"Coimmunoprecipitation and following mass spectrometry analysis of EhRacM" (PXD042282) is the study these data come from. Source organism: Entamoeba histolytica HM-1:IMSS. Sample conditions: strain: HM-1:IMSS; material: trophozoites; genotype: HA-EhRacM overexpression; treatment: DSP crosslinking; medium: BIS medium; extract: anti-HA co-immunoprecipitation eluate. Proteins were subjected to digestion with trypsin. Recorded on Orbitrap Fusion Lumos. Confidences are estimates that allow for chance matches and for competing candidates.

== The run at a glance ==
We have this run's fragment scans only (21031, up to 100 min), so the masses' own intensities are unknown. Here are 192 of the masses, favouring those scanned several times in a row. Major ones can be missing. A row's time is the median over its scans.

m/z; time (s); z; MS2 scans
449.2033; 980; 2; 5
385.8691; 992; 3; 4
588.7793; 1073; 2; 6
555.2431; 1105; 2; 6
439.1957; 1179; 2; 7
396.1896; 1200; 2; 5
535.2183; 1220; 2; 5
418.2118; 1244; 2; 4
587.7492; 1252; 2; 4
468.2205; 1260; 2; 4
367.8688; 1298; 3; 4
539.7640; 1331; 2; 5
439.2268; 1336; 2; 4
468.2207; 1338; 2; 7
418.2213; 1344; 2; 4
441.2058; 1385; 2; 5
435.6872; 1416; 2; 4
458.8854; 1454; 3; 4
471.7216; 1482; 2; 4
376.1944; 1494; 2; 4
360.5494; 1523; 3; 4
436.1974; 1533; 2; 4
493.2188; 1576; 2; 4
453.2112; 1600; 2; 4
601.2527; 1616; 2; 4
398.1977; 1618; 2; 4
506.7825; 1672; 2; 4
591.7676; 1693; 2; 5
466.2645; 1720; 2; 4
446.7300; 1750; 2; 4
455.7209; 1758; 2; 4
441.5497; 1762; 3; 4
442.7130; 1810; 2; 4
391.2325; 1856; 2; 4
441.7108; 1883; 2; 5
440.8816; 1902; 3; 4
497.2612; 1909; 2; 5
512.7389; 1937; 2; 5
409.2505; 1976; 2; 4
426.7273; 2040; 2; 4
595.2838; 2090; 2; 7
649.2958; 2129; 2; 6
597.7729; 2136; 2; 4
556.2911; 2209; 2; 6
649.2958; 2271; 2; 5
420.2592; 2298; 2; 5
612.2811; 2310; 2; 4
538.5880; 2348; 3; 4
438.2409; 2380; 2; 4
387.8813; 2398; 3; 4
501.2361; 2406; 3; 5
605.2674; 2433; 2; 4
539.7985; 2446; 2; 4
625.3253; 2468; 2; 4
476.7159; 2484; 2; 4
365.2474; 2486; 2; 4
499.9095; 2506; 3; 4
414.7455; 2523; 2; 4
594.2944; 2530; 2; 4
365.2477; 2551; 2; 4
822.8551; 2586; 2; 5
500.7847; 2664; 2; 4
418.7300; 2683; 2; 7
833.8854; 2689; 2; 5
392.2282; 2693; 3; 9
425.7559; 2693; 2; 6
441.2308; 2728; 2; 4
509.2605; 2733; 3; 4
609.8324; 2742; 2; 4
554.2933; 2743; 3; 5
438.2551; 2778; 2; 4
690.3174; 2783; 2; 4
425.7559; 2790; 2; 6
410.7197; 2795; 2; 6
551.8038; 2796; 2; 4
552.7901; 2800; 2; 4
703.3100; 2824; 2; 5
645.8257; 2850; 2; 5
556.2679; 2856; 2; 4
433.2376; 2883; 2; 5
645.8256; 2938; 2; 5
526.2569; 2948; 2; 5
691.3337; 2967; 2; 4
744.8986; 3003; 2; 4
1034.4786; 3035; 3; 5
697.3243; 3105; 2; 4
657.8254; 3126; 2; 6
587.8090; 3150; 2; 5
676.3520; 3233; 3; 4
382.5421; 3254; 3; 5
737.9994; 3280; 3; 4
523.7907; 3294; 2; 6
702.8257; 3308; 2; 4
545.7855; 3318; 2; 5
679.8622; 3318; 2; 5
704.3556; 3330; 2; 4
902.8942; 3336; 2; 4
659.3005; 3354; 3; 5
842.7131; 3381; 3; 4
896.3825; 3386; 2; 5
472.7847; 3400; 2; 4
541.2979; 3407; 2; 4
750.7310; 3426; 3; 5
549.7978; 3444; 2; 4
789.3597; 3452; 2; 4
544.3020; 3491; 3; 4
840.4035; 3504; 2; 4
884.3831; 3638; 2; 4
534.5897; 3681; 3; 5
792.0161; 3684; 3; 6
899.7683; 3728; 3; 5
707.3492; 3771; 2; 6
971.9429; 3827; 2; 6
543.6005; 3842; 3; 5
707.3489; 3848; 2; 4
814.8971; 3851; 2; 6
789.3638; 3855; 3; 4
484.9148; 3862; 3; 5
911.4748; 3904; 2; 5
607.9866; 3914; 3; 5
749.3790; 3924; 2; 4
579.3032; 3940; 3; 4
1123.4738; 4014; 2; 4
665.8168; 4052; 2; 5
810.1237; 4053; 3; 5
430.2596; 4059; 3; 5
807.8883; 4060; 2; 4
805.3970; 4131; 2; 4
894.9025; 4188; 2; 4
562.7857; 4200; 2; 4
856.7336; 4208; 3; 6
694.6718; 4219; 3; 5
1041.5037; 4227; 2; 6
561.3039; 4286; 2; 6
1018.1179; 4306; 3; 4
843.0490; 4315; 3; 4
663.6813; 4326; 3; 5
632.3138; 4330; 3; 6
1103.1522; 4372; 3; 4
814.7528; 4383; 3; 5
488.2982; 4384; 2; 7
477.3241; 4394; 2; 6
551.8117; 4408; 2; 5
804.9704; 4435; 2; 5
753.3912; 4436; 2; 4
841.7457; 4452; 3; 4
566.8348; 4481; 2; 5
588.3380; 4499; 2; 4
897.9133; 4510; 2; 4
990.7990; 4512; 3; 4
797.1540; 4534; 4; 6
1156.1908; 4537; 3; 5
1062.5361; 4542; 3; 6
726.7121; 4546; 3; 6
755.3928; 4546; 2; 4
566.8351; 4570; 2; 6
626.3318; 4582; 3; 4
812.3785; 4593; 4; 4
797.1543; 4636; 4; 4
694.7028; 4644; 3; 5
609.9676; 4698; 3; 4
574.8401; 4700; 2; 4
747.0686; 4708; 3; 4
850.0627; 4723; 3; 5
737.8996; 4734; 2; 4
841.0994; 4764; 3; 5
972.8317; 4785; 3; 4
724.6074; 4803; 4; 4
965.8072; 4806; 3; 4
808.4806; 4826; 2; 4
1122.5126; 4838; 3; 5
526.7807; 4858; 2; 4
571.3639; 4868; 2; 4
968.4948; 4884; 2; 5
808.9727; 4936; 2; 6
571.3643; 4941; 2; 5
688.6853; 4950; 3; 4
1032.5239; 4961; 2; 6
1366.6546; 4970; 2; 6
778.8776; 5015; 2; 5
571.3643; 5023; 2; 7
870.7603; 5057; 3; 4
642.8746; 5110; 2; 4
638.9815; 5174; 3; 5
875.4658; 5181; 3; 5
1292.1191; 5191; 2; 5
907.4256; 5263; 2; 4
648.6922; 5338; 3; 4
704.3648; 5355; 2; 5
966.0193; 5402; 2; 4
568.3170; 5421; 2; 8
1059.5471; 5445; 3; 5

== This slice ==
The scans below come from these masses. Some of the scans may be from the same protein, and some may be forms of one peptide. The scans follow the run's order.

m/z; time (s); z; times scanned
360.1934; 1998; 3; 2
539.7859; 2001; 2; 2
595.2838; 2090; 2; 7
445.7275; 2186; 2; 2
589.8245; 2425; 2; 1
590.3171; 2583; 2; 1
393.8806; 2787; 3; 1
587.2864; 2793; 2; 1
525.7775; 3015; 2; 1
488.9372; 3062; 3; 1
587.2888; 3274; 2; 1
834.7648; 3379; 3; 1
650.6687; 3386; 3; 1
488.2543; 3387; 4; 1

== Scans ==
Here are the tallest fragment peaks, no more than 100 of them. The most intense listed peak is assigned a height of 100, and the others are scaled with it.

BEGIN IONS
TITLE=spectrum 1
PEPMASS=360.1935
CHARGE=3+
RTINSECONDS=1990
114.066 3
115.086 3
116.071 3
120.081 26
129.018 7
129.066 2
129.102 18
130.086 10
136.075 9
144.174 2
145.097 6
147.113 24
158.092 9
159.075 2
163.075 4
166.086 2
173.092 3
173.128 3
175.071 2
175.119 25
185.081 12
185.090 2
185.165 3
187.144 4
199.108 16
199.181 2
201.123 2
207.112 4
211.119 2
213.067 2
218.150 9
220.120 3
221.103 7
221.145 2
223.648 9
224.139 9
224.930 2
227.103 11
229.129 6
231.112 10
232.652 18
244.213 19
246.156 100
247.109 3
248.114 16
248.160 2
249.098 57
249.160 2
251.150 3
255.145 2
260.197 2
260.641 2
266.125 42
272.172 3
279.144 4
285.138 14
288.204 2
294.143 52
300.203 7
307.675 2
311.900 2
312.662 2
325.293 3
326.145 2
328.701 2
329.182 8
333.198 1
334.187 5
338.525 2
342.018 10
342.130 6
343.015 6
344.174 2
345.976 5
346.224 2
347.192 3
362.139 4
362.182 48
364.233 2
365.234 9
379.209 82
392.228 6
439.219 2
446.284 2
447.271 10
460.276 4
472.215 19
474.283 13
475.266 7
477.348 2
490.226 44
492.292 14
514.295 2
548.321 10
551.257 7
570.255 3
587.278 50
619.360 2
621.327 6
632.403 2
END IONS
Putative peptide: QHLIPEDAR
Confidence: 99%
Source protein: NADP-dependent alcohol dehydrogenase 3 (ADH3, Q24857)
Assignments: [(175.119, "y1"), (246.156, "y2"), (490.226, "y4"), (587.278, "y5"), (294.143, "y5^2+"), (266.125, "b2"), (379.209, "b3"), (492.292, "b4"), (158.092, "y1-NH3"), (229.129, "y2-NH3"), (472.215, "y4-H2O"), (570.255, "y5-NH3"), (285.138, "y5-H2O^2+"), (248.114, "b2-H2O"), (249.098, "b2-NH3"), (362.182, "b3-NH3"), (474.283, "b4-H2O"), (475.266, "b4-NH3"), (199.108, "internal PE-CO"), (227.103, "internal PE"), (251.150, "internal HL"), (342.130, "internal PED"), (364.233, "internal HLI")]

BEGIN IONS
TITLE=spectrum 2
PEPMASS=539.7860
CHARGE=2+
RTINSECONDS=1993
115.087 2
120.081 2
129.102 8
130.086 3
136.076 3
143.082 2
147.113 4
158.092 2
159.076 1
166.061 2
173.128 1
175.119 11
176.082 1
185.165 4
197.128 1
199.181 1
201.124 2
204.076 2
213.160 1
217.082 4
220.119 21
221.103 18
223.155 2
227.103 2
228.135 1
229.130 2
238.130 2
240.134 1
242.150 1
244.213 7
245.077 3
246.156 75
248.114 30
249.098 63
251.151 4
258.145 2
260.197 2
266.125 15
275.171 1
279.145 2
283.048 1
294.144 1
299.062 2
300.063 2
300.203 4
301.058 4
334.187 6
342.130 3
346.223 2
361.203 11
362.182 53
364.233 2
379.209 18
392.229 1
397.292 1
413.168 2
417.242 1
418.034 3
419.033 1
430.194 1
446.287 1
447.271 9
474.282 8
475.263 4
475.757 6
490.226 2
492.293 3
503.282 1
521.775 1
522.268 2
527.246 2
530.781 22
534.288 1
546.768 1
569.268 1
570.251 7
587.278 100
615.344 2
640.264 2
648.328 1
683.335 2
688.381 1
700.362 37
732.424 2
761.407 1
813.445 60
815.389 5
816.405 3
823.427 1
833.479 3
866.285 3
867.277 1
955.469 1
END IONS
The same neutral mass as scan 1, in a different charge state and at about the same time. The peaks in common include that scan's b2, b3, b4, y1, y2, y4, y5 and y5^2+.
Putative peptide: QHLIPEDAR
Confidence: 99%
Source protein: NADP-dependent alcohol dehydrogenase 3 (ADH3, Q24857)
Assignments: [(175.119, "y1"), (246.156, "y2"), (490.226, "y4"), (587.278, "y5"), (294.144, "y5^2+"), (700.362, "y6"), (813.445, "y7"), (475.757, "y8^2+"), (266.125, "b2"), (379.209, "b3"), (492.293, "b4"), (158.092, "y1-NH3"), (229.130, "y2-NH3"), (569.268, "y5-H2O"), (570.251, "y5-NH3"), (683.335, "y6-NH3"), (248.114, "b2-H2O"), (249.098, "b2-NH3"), (361.203, "b3-H2O"), (362.182, "b3-NH3"), (474.282, "b4-H2O"), (475.263, "b4-NH3"), (238.130, "a2"), (530.781, "precursor-H2O^2+"), (217.082, "internal ED-CO"), (223.155, "internal HL-CO"), (227.103, "internal PE"), (245.077, "internal ED"), (251.151, "internal HL"), (342.130, "internal PED"), (364.233, "internal HLI"), (413.168, "internal PEDA")]

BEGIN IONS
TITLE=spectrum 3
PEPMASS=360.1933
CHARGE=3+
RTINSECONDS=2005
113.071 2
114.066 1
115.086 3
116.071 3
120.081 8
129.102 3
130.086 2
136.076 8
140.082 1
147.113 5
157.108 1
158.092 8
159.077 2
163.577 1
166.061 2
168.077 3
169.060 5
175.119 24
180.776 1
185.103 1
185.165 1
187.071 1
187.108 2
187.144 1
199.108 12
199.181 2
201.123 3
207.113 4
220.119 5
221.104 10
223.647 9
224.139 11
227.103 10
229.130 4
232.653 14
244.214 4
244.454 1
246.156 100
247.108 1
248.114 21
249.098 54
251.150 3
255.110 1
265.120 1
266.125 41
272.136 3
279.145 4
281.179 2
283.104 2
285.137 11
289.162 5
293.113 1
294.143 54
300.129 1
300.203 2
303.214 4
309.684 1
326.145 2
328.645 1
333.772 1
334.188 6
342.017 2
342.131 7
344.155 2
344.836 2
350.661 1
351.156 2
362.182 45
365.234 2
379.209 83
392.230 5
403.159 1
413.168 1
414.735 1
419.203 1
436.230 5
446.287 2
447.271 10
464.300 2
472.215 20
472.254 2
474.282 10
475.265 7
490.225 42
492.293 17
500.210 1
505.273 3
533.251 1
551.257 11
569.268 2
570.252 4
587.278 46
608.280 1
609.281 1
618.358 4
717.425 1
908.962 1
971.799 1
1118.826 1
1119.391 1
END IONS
Same precursor as scan 1 and at about the same time. The peaks in common include that scan's b2, b3, b4, y1, y2, y4, y5 and y5^2+.
Putative peptide: QHLIPEDAR
Confidence: 99%
Source protein: NADP-dependent alcohol dehydrogenase 3 (ADH3, Q24857)
Assignments: [(175.119, "y1"), (246.156, "y2"), (490.225, "y4"), (587.278, "y5"), (294.143, "y5^2+"), (266.125, "b2"), (379.209, "b3"), (492.293, "b4"), (157.108, "y1-H2O"), (158.092, "y1-NH3"), (229.130, "y2-NH3"), (344.155, "y3-NH3"), (472.215, "y4-H2O"), (569.268, "y5-H2O"), (570.252, "y5-NH3"), (285.137, "y5-H2O^2+"), (248.114, "b2-H2O"), (249.098, "b2-NH3"), (362.182, "b3-NH3"), (474.282, "b4-H2O"), (475.265, "b4-NH3"), (464.300, "a4"), (159.077, "internal DA-CO"), (187.071, "internal DA"), (199.108, "internal PE-CO"), (227.103, "internal PE"), (251.150, "internal HL"), (342.131, "internal PED"), (413.168, "internal PEDA")]

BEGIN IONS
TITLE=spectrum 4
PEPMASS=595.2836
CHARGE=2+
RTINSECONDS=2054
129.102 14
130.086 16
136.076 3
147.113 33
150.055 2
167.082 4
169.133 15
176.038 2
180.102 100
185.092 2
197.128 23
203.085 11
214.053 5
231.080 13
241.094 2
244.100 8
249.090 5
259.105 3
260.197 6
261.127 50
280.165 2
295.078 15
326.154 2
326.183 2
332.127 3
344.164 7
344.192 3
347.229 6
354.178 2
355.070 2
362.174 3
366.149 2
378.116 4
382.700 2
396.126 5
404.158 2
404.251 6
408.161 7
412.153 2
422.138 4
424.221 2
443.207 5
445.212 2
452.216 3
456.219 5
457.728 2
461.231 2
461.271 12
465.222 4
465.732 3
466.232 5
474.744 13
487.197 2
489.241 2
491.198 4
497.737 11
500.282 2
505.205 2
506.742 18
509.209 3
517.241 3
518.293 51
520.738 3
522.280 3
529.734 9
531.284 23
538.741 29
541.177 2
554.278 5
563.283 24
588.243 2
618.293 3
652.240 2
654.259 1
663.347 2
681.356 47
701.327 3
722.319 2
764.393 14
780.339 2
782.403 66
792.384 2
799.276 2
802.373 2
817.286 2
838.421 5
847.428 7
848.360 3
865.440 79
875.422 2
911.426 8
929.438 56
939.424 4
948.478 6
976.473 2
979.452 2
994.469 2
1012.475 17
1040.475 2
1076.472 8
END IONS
Putative peptide: IM(+15.99)M(+15.99)TYGGGSIK
Confidence: 99%
Source protein: NADP-dependent alcohol dehydrogenase 3 (ADH3, Q24857)
Assignments: [(147.113, "y1"), (260.197, "y2"), (347.229, "y3"), (404.251, "y4"), (461.271, "y5"), (518.293, "y6"), (681.356, "y7"), (782.403, "y8"), (929.438, "y9"), (465.222, "y9^2+"), (1076.472, "y10"), (538.741, "y10^2+"), (261.127, "b2"), (408.161, "b3"), (509.209, "b4"), (129.102, "y1-H2O"), (130.086, "y1-NH3"), (500.282, "y6-H2O"), (663.347, "y7-H2O"), (764.393, "y8-H2O"), (382.700, "y8-H2O^2+"), (865.440, "y9-CH4SO"), (911.426, "y9-H2O"), (456.219, "y9-H2O^2+"), (1012.475, "y10-CH4SO"), (506.742, "y10-CH4SO^2+"), (529.734, "y10-H2O^2+"), (197.128, "b2-CH4SO"), (344.164, "b3-CH4SO"), (445.212, "b4-CH4SO"), (491.198, "b4-H2O"), (654.259, "b5-H2O"), (722.319, "b7-CH4SO"), (979.452, "b10-CH4SO"), (563.283, "precursor-CH4SO^2+"), (231.080, "internal M(+15.99)T-H2O"), (249.090, "internal M(+15.99)T"), (259.105, "internal GGGS"), (295.078, "internal M(+15.99)M(+15.99)"), (378.116, "internal M(+15.99)M(+15.99)T-H2O"), (396.126, "internal M(+15.99)M(+15.99)T"), (412.153, "internal M(+15.99)TY"), (136.076, "imm(Y)")]

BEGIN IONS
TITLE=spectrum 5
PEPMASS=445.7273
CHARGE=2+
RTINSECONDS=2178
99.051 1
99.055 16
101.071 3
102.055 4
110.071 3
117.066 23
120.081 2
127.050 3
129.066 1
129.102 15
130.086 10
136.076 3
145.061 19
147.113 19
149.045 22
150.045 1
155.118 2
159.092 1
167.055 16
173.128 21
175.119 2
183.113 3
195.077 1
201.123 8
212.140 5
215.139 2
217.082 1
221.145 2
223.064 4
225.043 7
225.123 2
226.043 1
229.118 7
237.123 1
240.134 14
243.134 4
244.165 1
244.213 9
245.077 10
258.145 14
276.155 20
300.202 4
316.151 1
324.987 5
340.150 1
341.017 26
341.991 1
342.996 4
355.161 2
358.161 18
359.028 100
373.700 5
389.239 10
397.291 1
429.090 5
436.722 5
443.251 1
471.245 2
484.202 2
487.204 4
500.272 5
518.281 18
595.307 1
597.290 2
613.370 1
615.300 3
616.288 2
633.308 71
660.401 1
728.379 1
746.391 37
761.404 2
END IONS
Putative peptide: GSLDEIEK
Confidence: 99%
Source protein: NADP-dependent alcohol dehydrogenase 3 (ADH3, Q24857)
Assignments: [(147.113, "y1"), (276.155, "y2"), (389.239, "y3"), (518.281, "y4"), (633.308, "y5"), (746.391, "y6"), (373.700, "y6^2+"), (145.061, "b2"), (258.145, "b3"), (615.300, "b6"), (129.102, "y1-H2O"), (130.086, "y1-NH3"), (500.272, "y4-H2O"), (616.288, "y5-NH3"), (728.379, "y6-H2O"), (127.050, "b2-H2O"), (240.134, "b3-H2O"), (355.161, "b4-H2O"), (484.202, "b5-H2O"), (597.290, "b6-H2O"), (117.066, "a2"), (436.722, "precursor-H2O^2+"), (173.128, "internal SL-CO"), (183.113, "internal SL-H2O"), (201.123, "internal SL"), (215.139, "internal EI-CO"), (217.082, "internal DE-CO"), (225.123, "internal EI-H2O"), (229.118, "internal LD"), (243.134, "internal EI"), (245.077, "internal DE"), (316.151, "internal SLD"), (340.150, "internal LDE-H2O"), (358.161, "internal LDE"), (471.245, "internal LDEI"), (487.204, "internal DEIE"), (102.055, "imm(E)")]

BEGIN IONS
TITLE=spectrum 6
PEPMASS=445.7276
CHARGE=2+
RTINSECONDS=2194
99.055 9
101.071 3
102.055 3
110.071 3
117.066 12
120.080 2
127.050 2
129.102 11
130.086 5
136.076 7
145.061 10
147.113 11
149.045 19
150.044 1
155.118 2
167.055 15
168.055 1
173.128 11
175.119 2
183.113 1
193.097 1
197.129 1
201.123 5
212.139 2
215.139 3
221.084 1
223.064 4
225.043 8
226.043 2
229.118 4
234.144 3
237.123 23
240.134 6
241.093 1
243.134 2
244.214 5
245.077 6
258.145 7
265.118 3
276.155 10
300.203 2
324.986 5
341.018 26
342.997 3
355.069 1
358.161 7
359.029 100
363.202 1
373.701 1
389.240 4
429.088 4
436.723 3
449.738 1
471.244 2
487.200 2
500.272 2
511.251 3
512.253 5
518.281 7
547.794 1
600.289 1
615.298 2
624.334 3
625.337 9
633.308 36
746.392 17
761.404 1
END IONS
The same precursor as scan 5 and at about the same time. The peaks in common include that scan's b6, y1, y2, y3, y4, y5, y6 and y6^2+.
Putative peptide: GSLDEIEK
Confidence: 99%
Source protein: NADP-dependent alcohol dehydrogenase 3 (ADH3, Q24857)
Assignments: [(147.113, "y1"), (276.155, "y2"), (389.240, "y3"), (518.281, "y4"), (633.308, "y5"), (746.392, "y6"), (373.701, "y6^2+"), (145.061, "b2"), (258.145, "b3"), (615.298, "b6"), (129.102, "y1-H2O"), (130.086, "y1-NH3"), (500.272, "y4-H2O"), (127.050, "b2-H2O"), (240.134, "b3-H2O"), (117.066, "a2"), (436.723, "precursor-H2O^2+"), (358.161, "internal LDE"), (471.244, "internal LDEI"), (487.200, "internal DEIE"), (102.055, "imm(E)")]

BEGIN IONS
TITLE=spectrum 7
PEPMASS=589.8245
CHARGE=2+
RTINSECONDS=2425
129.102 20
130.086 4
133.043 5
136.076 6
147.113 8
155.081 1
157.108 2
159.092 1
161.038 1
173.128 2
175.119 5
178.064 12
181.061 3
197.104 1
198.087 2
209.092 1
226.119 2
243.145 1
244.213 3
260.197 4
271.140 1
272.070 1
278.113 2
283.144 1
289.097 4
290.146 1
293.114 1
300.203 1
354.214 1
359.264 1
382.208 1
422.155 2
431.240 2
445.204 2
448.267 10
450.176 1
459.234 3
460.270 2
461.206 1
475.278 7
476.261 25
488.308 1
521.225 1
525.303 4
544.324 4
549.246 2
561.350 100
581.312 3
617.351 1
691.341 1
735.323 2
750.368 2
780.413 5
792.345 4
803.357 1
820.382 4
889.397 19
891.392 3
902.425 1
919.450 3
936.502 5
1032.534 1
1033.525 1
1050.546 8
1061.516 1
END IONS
Putative peptide: KNGVYEEVLK
Confidence: 99%
Source protein: NADP-dependent alcohol dehydrogenase 3 (ADH3, Q24857)
Assignments: [(147.113, "y1"), (260.197, "y2"), (359.264, "y3"), (488.308, "y4"), (617.351, "y5"), (780.413, "y6"), (936.502, "y8"), (1050.546, "y9"), (243.145, "b2"), (691.341, "b6"), (820.382, "b7"), (919.450, "b8"), (1032.534, "b9"), (129.102, "y1-H2O"), (130.086, "y1-NH3"), (431.240, "y7-H2O^2+"), (1033.525, "y9-NH3"), (226.119, "b2-NH3"), (283.144, "b3-NH3"), (382.208, "b4-NH3"), (803.357, "b7-NH3"), (902.425, "b8-NH3"), (581.312, "precursor-NH3^2+"), (271.140, "internal NGV"), (422.155, "internal YEE"), (521.225, "internal VYEE"), (136.076, "imm(Y)")]
Probably co-isolated: C(+57.02)QPGWVC(+57.02)DR, charge 2, m/z 589.25; its peaks: y1 175.119, b2 289.097, y2 290.146, y3 450.176, y4 549.246, y5 735.323, y6 792.345, y7 889.397

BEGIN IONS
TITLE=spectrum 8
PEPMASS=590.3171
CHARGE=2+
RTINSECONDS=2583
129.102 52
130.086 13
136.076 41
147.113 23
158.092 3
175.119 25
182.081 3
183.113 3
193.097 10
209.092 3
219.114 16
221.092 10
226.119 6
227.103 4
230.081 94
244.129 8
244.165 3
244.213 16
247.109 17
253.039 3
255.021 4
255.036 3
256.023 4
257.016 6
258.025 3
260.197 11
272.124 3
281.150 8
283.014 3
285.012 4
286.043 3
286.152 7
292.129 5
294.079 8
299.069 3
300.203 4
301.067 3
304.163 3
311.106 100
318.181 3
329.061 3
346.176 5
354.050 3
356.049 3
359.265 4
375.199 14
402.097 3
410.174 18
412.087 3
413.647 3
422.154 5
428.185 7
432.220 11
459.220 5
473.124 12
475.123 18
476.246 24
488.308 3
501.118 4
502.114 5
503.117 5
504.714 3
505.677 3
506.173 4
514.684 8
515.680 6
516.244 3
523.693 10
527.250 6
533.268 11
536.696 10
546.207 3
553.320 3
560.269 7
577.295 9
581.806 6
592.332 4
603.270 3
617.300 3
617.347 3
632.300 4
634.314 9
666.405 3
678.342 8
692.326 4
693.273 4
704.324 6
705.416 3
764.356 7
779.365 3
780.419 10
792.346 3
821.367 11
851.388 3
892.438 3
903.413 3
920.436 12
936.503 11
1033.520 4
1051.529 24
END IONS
Relative to scan 7, this peptide measures about 0.99 Da heavier. Recurring here: that scan's y1, y2, y3, y4, y5, y6 and y8. Shifted by that mass: that scan's b2 to 244.129, b6 to 692.326, b7 to 821.367, b8 to 920.436, b9 to 1033.520.
Putative peptide: KN(+0.98)GVYEEVLK
Confidence: 99%
Source protein: NADP-dependent alcohol dehydrogenase 3 (ADH3, Q24857)
Assignments: [(147.113, "y1"), (260.197, "y2"), (359.265, "y3"), (488.308, "y4"), (617.347, "y5"), (780.419, "y6"), (936.503, "y8"), (1051.529, "y9"), (244.129, "b2"), (692.326, "b6"), (821.367, "b7"), (920.436, "b8"), (1033.520, "b9"), (129.102, "y1-H2O"), (130.086, "y1-NH3"), (226.119, "b2-H2O"), (227.103, "b2-NH3"), (903.413, "b8-NH3"), (892.438, "a8"), (581.806, "precursor-NH3^2+"), (272.124, "internal N(+0.98)GV"), (422.154, "internal YEE"), (136.076, "imm(Y)")]

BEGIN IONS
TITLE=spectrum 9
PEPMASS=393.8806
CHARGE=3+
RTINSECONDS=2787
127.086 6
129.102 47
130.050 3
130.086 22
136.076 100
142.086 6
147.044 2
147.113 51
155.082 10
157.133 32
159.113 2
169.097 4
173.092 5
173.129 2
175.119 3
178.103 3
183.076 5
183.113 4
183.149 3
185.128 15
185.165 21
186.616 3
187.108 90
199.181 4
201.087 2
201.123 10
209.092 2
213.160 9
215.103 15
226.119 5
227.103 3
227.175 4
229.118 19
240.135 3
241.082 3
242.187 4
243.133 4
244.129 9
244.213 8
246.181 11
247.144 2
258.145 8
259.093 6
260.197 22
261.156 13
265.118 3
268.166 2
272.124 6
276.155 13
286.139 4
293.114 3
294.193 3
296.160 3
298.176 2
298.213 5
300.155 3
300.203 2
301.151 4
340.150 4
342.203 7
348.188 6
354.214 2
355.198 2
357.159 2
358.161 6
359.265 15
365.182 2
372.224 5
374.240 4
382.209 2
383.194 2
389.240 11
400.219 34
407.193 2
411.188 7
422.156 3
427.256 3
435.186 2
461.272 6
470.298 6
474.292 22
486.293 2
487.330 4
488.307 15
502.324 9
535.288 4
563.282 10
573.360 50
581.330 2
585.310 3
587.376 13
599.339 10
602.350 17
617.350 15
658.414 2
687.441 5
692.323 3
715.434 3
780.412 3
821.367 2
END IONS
The same neutral mass as scan 8, in a different charge state, but 3 min later. Recurring here: that scan's b6, b7, y1, y2, y3, y4, y5 and y6.
Putative peptide: KN(+0.98)GVYEEVLK
Confidence: 99%
Source protein: NADP-dependent alcohol dehydrogenase 3 (ADH3, Q24857)
Assignments: [(147.113, "y1"), (260.197, "y2"), (359.265, "y3"), (488.307, "y4"), (617.350, "y5"), (780.412, "y6"), (244.129, "b2"), (301.151, "b3"), (400.219, "b4"), (563.282, "b5"), (692.323, "b6"), (821.367, "b7"), (411.188, "b7^2+"), (129.102, "y1-H2O"), (130.086, "y1-NH3"), (242.187, "y2-H2O"), (470.298, "y4-H2O"), (599.339, "y5-H2O"), (226.119, "b2-H2O"), (227.103, "b2-NH3"), (382.209, "b4-H2O"), (383.194, "b4-NH3"), (372.224, "a4"), (535.288, "a5"), (272.124, "internal N(+0.98)GV"), (340.150, "internal EEV-H2O"), (342.203, "internal EVL"), (358.161, "internal EEV"), (422.156, "internal YEE"), (435.186, "internal N(+0.98)GVY"), (136.076, "imm(Y)")]

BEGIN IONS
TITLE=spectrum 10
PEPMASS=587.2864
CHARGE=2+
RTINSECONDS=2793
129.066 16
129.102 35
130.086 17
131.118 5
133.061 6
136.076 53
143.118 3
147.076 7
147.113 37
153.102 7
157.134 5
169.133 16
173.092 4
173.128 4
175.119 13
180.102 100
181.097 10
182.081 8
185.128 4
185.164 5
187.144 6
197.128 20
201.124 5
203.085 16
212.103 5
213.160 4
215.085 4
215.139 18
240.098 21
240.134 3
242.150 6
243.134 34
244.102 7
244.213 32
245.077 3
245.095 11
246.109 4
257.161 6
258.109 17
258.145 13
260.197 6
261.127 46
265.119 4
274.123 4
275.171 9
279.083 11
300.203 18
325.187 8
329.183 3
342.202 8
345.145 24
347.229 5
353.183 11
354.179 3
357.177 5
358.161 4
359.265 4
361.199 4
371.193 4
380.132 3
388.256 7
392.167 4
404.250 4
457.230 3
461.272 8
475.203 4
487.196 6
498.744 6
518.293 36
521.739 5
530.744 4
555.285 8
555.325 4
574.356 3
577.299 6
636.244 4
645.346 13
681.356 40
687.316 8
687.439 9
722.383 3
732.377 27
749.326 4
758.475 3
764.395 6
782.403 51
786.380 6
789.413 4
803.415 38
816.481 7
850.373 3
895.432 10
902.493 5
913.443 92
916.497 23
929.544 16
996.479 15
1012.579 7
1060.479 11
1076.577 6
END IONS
Relative to scan 4, the neutral mass is about 15.99 Da lighter. Recurring here: scan 4's y1, y2, y3, y4, y5, y6, y7 and y8. Moved by the same mass, divided by the ion's charge: that scan's b3 to 392.167, y9 to 913.443, y9^2+ to 457.230, y10 to 1060.479, y10^2+ to 530.744.
Putative peptide: IM(+15.99)MTYGGGSIK
Confidence: 99%
Source protein: NADP-dependent alcohol dehydrogenase 3 (ADH3, Q24857)
Assignments: [(147.113, "y1"), (260.197, "y2"), (347.229, "y3"), (404.250, "y4"), (461.272, "y5"), (518.293, "y6"), (681.356, "y7"), (782.403, "y8"), (913.443, "y9"), (457.230, "y9^2+"), (1060.479, "y10"), (530.744, "y10^2+"), (261.127, "b2"), (392.167, "b3"), (129.102, "y1-H2O"), (130.086, "y1-NH3"), (764.395, "y8-H2O"), (895.432, "y9-H2O"), (996.479, "y10-CH4SO"), (498.744, "y10-CH4SO^2+"), (521.739, "y10-H2O^2+"), (197.128, "b2-CH4SO"), (475.203, "b4-H2O"), (850.373, "b9-CH4SO"), (555.285, "precursor-CH4SO^2+"), (240.134, "internal GSI-H2O"), (258.145, "internal GSI"), (380.132, "internal M(+15.99)MT"), (136.076, "imm(Y)")]

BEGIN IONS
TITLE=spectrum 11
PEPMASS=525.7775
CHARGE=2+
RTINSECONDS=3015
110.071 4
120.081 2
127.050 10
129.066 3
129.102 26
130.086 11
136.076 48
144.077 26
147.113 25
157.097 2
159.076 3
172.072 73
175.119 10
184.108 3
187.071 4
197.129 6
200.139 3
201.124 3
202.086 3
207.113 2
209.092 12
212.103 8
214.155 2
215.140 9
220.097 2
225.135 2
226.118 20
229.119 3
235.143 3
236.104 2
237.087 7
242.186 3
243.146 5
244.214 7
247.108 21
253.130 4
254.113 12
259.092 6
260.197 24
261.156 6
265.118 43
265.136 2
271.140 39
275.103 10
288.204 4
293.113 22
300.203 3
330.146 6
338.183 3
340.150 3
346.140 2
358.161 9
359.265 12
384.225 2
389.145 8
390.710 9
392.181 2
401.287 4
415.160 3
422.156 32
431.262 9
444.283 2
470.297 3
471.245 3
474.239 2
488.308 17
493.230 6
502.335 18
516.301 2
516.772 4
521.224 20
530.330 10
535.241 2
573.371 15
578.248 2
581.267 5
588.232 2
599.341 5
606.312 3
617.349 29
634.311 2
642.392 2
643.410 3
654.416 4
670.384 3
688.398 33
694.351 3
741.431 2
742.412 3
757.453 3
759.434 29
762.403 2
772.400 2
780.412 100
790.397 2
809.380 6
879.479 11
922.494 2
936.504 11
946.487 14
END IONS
Against scan 7, the neutral mass is about 128.09 Da lighter. The peaks in common include scan 7's y1, y2, y3, y4, y5, y6 and y8.
Putative peptide: NGVYEEVLK
Confidence: 99%
Source protein: NADP-dependent alcohol dehydrogenase 3 (ADH3, Q24857)
Assignments: [(147.113, "y1"), (260.197, "y2"), (359.265, "y3"), (488.308, "y4"), (617.349, "y5"), (780.412, "y6"), (390.710, "y6^2+"), (879.479, "y7"), (936.504, "y8"), (172.072, "b2"), (271.140, "b3"), (129.102, "y1-H2O"), (130.086, "y1-NH3"), (242.186, "y2-H2O"), (470.297, "y4-H2O"), (599.341, "y5-H2O"), (762.403, "y6-H2O"), (253.130, "b3-H2O"), (254.113, "b3-NH3"), (144.077, "a2"), (243.146, "a3"), (516.772, "precursor-H2O^2+"), (157.097, "internal GV"), (201.124, "internal EV-CO"), (229.119, "internal EV"), (259.092, "internal EE"), (265.118, "internal YE-CO"), (275.103, "internal YE-H2O"), (293.113, "internal YE"), (392.181, "internal VYE"), (422.156, "internal YEE"), (521.224, "internal VYEE"), (136.076, "imm(Y)")]
Probably co-isolated: EIDINEYR, charge 2, m/z 526.26; its peaks: y1 175.119, y2 338.183, b3 358.161, b4 471.245, y4 581.267, y5 694.351, y6 809.380

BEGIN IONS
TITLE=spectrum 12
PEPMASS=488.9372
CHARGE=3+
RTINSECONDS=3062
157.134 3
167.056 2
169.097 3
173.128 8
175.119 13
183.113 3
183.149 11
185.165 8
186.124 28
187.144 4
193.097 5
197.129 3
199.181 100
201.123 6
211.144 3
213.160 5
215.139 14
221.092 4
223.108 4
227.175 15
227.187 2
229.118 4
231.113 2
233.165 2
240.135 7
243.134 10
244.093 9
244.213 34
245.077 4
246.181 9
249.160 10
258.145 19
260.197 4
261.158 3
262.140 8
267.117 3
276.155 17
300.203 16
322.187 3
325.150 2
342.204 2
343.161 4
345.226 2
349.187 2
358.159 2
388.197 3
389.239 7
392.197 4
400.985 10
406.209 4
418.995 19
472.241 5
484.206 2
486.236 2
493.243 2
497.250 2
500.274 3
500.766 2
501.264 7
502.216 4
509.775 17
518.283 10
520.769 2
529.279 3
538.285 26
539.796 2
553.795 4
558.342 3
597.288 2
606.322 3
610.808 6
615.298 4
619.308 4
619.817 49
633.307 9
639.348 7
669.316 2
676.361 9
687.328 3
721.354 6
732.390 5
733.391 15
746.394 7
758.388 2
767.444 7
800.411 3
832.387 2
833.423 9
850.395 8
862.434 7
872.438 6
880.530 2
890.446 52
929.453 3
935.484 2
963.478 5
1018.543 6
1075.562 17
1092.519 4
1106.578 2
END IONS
Against scan 6, this peptide measures about 574.35 Da heavier. Recurring here: that scan's y2, y3, y4, y5 and y6.
Putative peptide: LIYGKGSLDEIEK
Confidence: 99%
Source protein: NADP-dependent alcohol dehydrogenase 3 (ADH3, Q24857)
Assignments: [(276.155, "y2"), (389.239, "y3"), (518.283, "y4"), (633.307, "y5"), (746.394, "y6"), (833.423, "y7"), (890.446, "y8"), (1018.543, "y9"), (509.775, "y9^2+"), (1075.562, "y10"), (538.285, "y10^2+"), (619.817, "y11^2+"), (676.361, "y12^2+"), (227.175, "b2"), (258.145, "y2-H2O"), (500.274, "y4-H2O"), (615.298, "y5-H2O"), (872.438, "y8-H2O"), (500.766, "y9-H2O^2+"), (529.279, "y10-H2O^2+"), (610.808, "y11-H2O^2+"), (199.181, "a2"), (173.128, "internal SL-CO"), (183.113, "internal SL-H2O"), (186.124, "internal GK"), (193.097, "internal YG-CO"), (201.123, "internal SL"), (215.139, "internal EI-CO"), (221.092, "internal YG"), (229.118, "internal LD"), (243.134, "internal EI"), (245.077, "internal DE"), (349.187, "internal YGK"), (358.159, "internal LDE"), (406.209, "internal YGKG")]

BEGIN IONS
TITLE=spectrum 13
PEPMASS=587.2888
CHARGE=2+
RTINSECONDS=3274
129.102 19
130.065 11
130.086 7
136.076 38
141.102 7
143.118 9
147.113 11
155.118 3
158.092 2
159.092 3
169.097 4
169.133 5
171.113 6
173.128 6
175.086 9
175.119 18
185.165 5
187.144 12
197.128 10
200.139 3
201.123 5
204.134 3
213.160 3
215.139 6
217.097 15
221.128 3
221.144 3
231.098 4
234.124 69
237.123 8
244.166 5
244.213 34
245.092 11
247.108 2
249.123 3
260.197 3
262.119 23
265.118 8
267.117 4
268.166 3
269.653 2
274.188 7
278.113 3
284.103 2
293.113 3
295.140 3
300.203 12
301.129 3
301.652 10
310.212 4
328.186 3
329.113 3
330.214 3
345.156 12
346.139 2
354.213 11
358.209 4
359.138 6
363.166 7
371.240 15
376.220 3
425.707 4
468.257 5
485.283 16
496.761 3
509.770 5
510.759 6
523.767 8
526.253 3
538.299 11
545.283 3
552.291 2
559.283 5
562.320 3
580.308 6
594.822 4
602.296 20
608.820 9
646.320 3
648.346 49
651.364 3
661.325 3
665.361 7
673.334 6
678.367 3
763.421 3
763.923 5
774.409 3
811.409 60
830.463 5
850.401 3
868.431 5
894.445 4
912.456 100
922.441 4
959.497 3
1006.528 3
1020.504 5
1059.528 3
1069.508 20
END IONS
Putative peptide: NFTYYNPVR
Confidence: 99%
Source protein: NADP-dependent alcohol dehydrogenase 3 (ADH3, Q24857)
Assignments: [(175.119, "y1"), (274.188, "y2"), (371.240, "y3"), (485.283, "y4"), (648.346, "y5"), (811.409, "y6"), (912.456, "y7"), (1059.528, "y8"), (262.119, "b2"), (363.166, "b3"), (158.092, "y1-NH3"), (354.213, "y3-NH3"), (468.257, "y4-NH3"), (894.445, "y7-H2O"), (245.092, "b2-NH3"), (345.156, "b3-H2O"), (346.139, "b3-NH3"), (234.124, "a2"), (169.133, "internal PV-CO"), (197.128, "internal PV"), (221.128, "internal FT-CO"), (237.123, "internal TY-CO"), (247.108, "internal TY-H2O"), (249.123, "internal FT"), (265.118, "internal TY"), (278.113, "internal YN"), (136.076, "imm(Y)")]

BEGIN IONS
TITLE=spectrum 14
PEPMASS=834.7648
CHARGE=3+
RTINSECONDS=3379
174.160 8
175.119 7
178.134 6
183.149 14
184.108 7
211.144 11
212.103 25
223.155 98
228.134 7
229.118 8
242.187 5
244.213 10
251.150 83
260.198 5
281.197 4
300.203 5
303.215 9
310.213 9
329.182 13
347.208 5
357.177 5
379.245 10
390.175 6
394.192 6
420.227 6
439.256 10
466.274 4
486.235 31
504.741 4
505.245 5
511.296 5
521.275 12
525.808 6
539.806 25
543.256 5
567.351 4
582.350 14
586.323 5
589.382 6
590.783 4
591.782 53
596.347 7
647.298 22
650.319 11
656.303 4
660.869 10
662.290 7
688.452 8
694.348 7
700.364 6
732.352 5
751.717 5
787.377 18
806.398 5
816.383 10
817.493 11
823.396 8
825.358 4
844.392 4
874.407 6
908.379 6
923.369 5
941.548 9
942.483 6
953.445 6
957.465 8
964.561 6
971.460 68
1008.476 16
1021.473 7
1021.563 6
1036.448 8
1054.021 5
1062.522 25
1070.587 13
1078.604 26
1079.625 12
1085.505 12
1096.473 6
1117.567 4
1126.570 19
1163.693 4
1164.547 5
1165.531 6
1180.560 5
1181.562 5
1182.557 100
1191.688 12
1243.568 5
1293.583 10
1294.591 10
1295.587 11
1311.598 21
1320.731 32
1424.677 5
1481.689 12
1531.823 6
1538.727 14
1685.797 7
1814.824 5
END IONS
Putative peptide: HIKPIVEFGGIEPNPSHETC(+57.02)IK
Confidence: 99%
Source protein: NADP-dependent alcohol dehydrogenase 3 (ADH3, Q24857)
Assignments: [(260.198, "y2"), (420.227, "y3"), (521.275, "y4"), (650.319, "y5"), (787.377, "y6"), (394.192, "y6^2+"), (874.407, "y7"), (971.460, "y8"), (486.235, "y8^2+"), (1085.505, "y9"), (543.256, "y9^2+"), (1182.557, "y10"), (591.782, "y10^2+"), (1311.598, "y11"), (656.303, "y11^2+"), (1424.677, "y12"), (1538.727, "y14"), (1685.797, "y15"), (1814.824, "y16"), (957.465, "y17^2+"), (1062.522, "y19^2+"), (1126.570, "y20^2+"), (251.150, "b2"), (379.245, "b3"), (589.382, "b5"), (688.452, "b6"), (817.493, "b7"), (964.561, "b8"), (511.296, "b9^2+"), (1078.604, "b10"), (539.806, "b10^2+"), (1191.688, "b11"), (596.347, "b11^2+"), (1320.731, "b12"), (660.869, "b12^2+"), (1531.823, "b14"), (242.187, "y2-H2O"), (953.445, "y8-H2O"), (1164.547, "y10-H2O"), (1165.531, "y10-NH3"), (1293.583, "y11-H2O"), (647.298, "y11-H2O^2+"), (732.352, "y13-H2O^2+"), (1054.021, "y19-NH3^2+"), (1117.567, "y20-H2O^2+"), (223.155, "a2"), (1163.693, "a11"), (183.149, "internal PI-CO"), (184.108, "internal PN-CO"), (211.144, "internal PI"), (212.103, "internal PN"), (228.134, "internal GGI"), (229.118, "internal VE"), (310.213, "internal PIV"), (357.177, "internal GGIE"), (439.256, "internal PIVE"), (586.323, "internal PIVEF"), (662.290, "internal PNPSHE"), (1294.591, "y11-H2O iso1"), (1295.587, "y11-H2O iso2")]

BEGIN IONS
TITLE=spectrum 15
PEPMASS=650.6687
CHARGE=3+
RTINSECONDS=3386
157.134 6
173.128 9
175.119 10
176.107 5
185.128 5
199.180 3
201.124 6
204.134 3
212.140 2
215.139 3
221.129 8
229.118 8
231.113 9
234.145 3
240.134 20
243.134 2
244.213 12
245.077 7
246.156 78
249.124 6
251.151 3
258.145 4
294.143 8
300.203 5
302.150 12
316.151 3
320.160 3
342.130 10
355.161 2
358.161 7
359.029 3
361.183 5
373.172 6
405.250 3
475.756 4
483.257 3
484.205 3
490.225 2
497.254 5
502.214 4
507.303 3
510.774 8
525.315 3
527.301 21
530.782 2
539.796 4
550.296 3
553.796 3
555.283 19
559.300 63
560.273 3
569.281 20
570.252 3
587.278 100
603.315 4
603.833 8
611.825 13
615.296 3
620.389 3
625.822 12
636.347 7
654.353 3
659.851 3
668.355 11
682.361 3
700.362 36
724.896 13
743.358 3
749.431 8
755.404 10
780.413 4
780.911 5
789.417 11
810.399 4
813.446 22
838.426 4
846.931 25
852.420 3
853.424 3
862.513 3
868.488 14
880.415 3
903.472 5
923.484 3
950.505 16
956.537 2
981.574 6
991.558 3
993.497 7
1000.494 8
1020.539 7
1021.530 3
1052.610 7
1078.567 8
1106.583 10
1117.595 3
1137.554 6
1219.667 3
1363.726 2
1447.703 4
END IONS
Compared with scan 1, this peptide measures about 871.43 Da heavier. Recurring here: that scan's y1, y2, y4, y5 and y5^2+. Shifted by that mass: scan 1's b2 to 1137.554 (b10 here), b4 to 1363.726 (b12 here).
Putative peptide: GSLDEIEKQHLIPEDAR
Confidence: 99%
Source protein: NADP-dependent alcohol dehydrogenase 3 (ADH3, Q24857)
Assignments: [(175.119, "y1"), (246.156, "y2"), (361.183, "y3"), (490.225, "y4"), (587.278, "y5"), (294.143, "y5^2+"), (700.362, "y6"), (813.446, "y7"), (950.505, "y8"), (475.756, "y8^2+"), (1078.567, "y9"), (603.833, "y10^2+"), (668.355, "y11^2+"), (724.896, "y12^2+"), (789.417, "y13^2+"), (846.931, "y14^2+"), (903.472, "y15^2+"), (258.145, "b3"), (373.172, "b4"), (502.214, "b5"), (615.296, "b6"), (1000.494, "b9"), (1137.554, "b10"), (569.281, "b10^2+"), (625.822, "b11^2+"), (1363.726, "b12"), (682.361, "b12^2+"), (570.252, "y5-NH3"), (530.782, "y9-H2O^2+"), (780.413, "y13-H2O^2+"), (780.911, "y13-NH3^2+"), (240.134, "b3-H2O"), (355.161, "b4-H2O"), (484.205, "b5-H2O"), (560.273, "b10-H2O^2+"), (173.128, "internal SL-CO"), (201.124, "internal SL"), (215.139, "internal EI-CO"), (229.118, "internal LD"), (243.134, "internal EI"), (245.077, "internal DE"), (251.151, "internal HL"), (316.151, "internal SLD"), (342.130, "internal PED"), (358.161, "internal LDE"), (507.303, "internal KQHL")]
Probably co-isolated: IAPPLGTLM(+15.99)SASK, charge 2, m/z 651.36; its peaks: b2 185.128, y2 234.145, y8 810.399, y9 923.484, y10 1020.539, y11 1117.595

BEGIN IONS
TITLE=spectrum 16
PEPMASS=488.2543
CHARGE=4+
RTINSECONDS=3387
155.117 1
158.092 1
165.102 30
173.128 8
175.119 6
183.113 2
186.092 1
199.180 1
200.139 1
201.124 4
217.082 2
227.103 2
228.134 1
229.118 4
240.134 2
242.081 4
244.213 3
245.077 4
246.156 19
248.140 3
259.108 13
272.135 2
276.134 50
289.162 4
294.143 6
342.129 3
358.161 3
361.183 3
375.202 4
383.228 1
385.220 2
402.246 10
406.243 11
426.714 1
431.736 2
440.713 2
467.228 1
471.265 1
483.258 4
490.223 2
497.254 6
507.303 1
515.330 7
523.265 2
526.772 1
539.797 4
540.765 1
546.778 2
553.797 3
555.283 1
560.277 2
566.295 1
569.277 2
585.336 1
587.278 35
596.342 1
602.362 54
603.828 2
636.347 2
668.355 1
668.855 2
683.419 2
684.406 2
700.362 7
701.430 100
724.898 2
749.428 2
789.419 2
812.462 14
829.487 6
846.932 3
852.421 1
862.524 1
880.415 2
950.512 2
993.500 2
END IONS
The same neutral mass as scan 15, at another charge and at about the same time. Shared peaks include scan 15's y5^2+, y6, y8, y10^2+, y11^2+, y12^2+, y13^2+ and y14^2+.
Putative peptide: GSLDEIEKQHLIPEDAR
Confidence: 99%
Source protein: NADP-dependent alcohol dehydrogenase 3 (ADH3, Q24857)
Assignments: [(175.119, "y1"), (246.156, "y2"), (361.183, "y3"), (490.223, "y4"), (587.278, "y5"), (294.143, "y5^2+"), (700.362, "y6"), (950.512, "y8"), (603.828, "y10^2+"), (668.355, "y11^2+"), (724.898, "y12^2+"), (789.419, "y13^2+"), (846.932, "y14^2+"), (569.277, "b10^2+"), (158.092, "y1-NH3"), (240.134, "b3-H2O"), (560.277, "b10-H2O^2+"), (668.855, "y11^2+ iso1")]
Probably co-isolated: FQVSIINR, charge 2, m/z 488.78; its peaks: b2 276.134, y2 289.162, b3 375.202, y3 402.246, y4 515.330, y5 602.362, y6 701.430, y7 829.487

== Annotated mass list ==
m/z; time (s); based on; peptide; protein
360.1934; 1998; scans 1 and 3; QHLIPEDAR; ADH3
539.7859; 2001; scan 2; QHLIPEDAR; ADH3
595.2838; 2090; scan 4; IM(+15.99)M(+15.99)TYGGGSIK; ADH3
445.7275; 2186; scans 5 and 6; GSLDEIEK; ADH3
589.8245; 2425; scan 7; KNGVYEEVLK; ADH3
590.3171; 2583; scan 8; KN(+0.98)GVYEEVLK; ADH3
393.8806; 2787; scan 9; KN(+0.98)GVYEEVLK; ADH3
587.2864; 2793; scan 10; IM(+15.99)MTYGGGSIK; ADH3
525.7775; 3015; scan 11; NGVYEEVLK; ADH3
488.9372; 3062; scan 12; LIYGKGSLDEIEK; ADH3
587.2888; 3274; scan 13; NFTYYNPVR; ADH3
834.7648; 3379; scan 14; HIKPIVEFGGIEPNPSHETC(+57.02)IK; ADH3
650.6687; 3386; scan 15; GSLDEIEKQHLIPEDAR; ADH3
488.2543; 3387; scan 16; GSLDEIEKQHLIPEDAR; ADH3

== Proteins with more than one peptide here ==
- Scans 1, 2, 3, 4, 5, 6, 7, 8, 9, 10, 11, 12, 13, 14, 15 and 16: 9 peptides of NADP-dependent alcohol dehydrogenase 3 (ADH3, Q24857). These scans cover residues 5-78 of its 384 residues.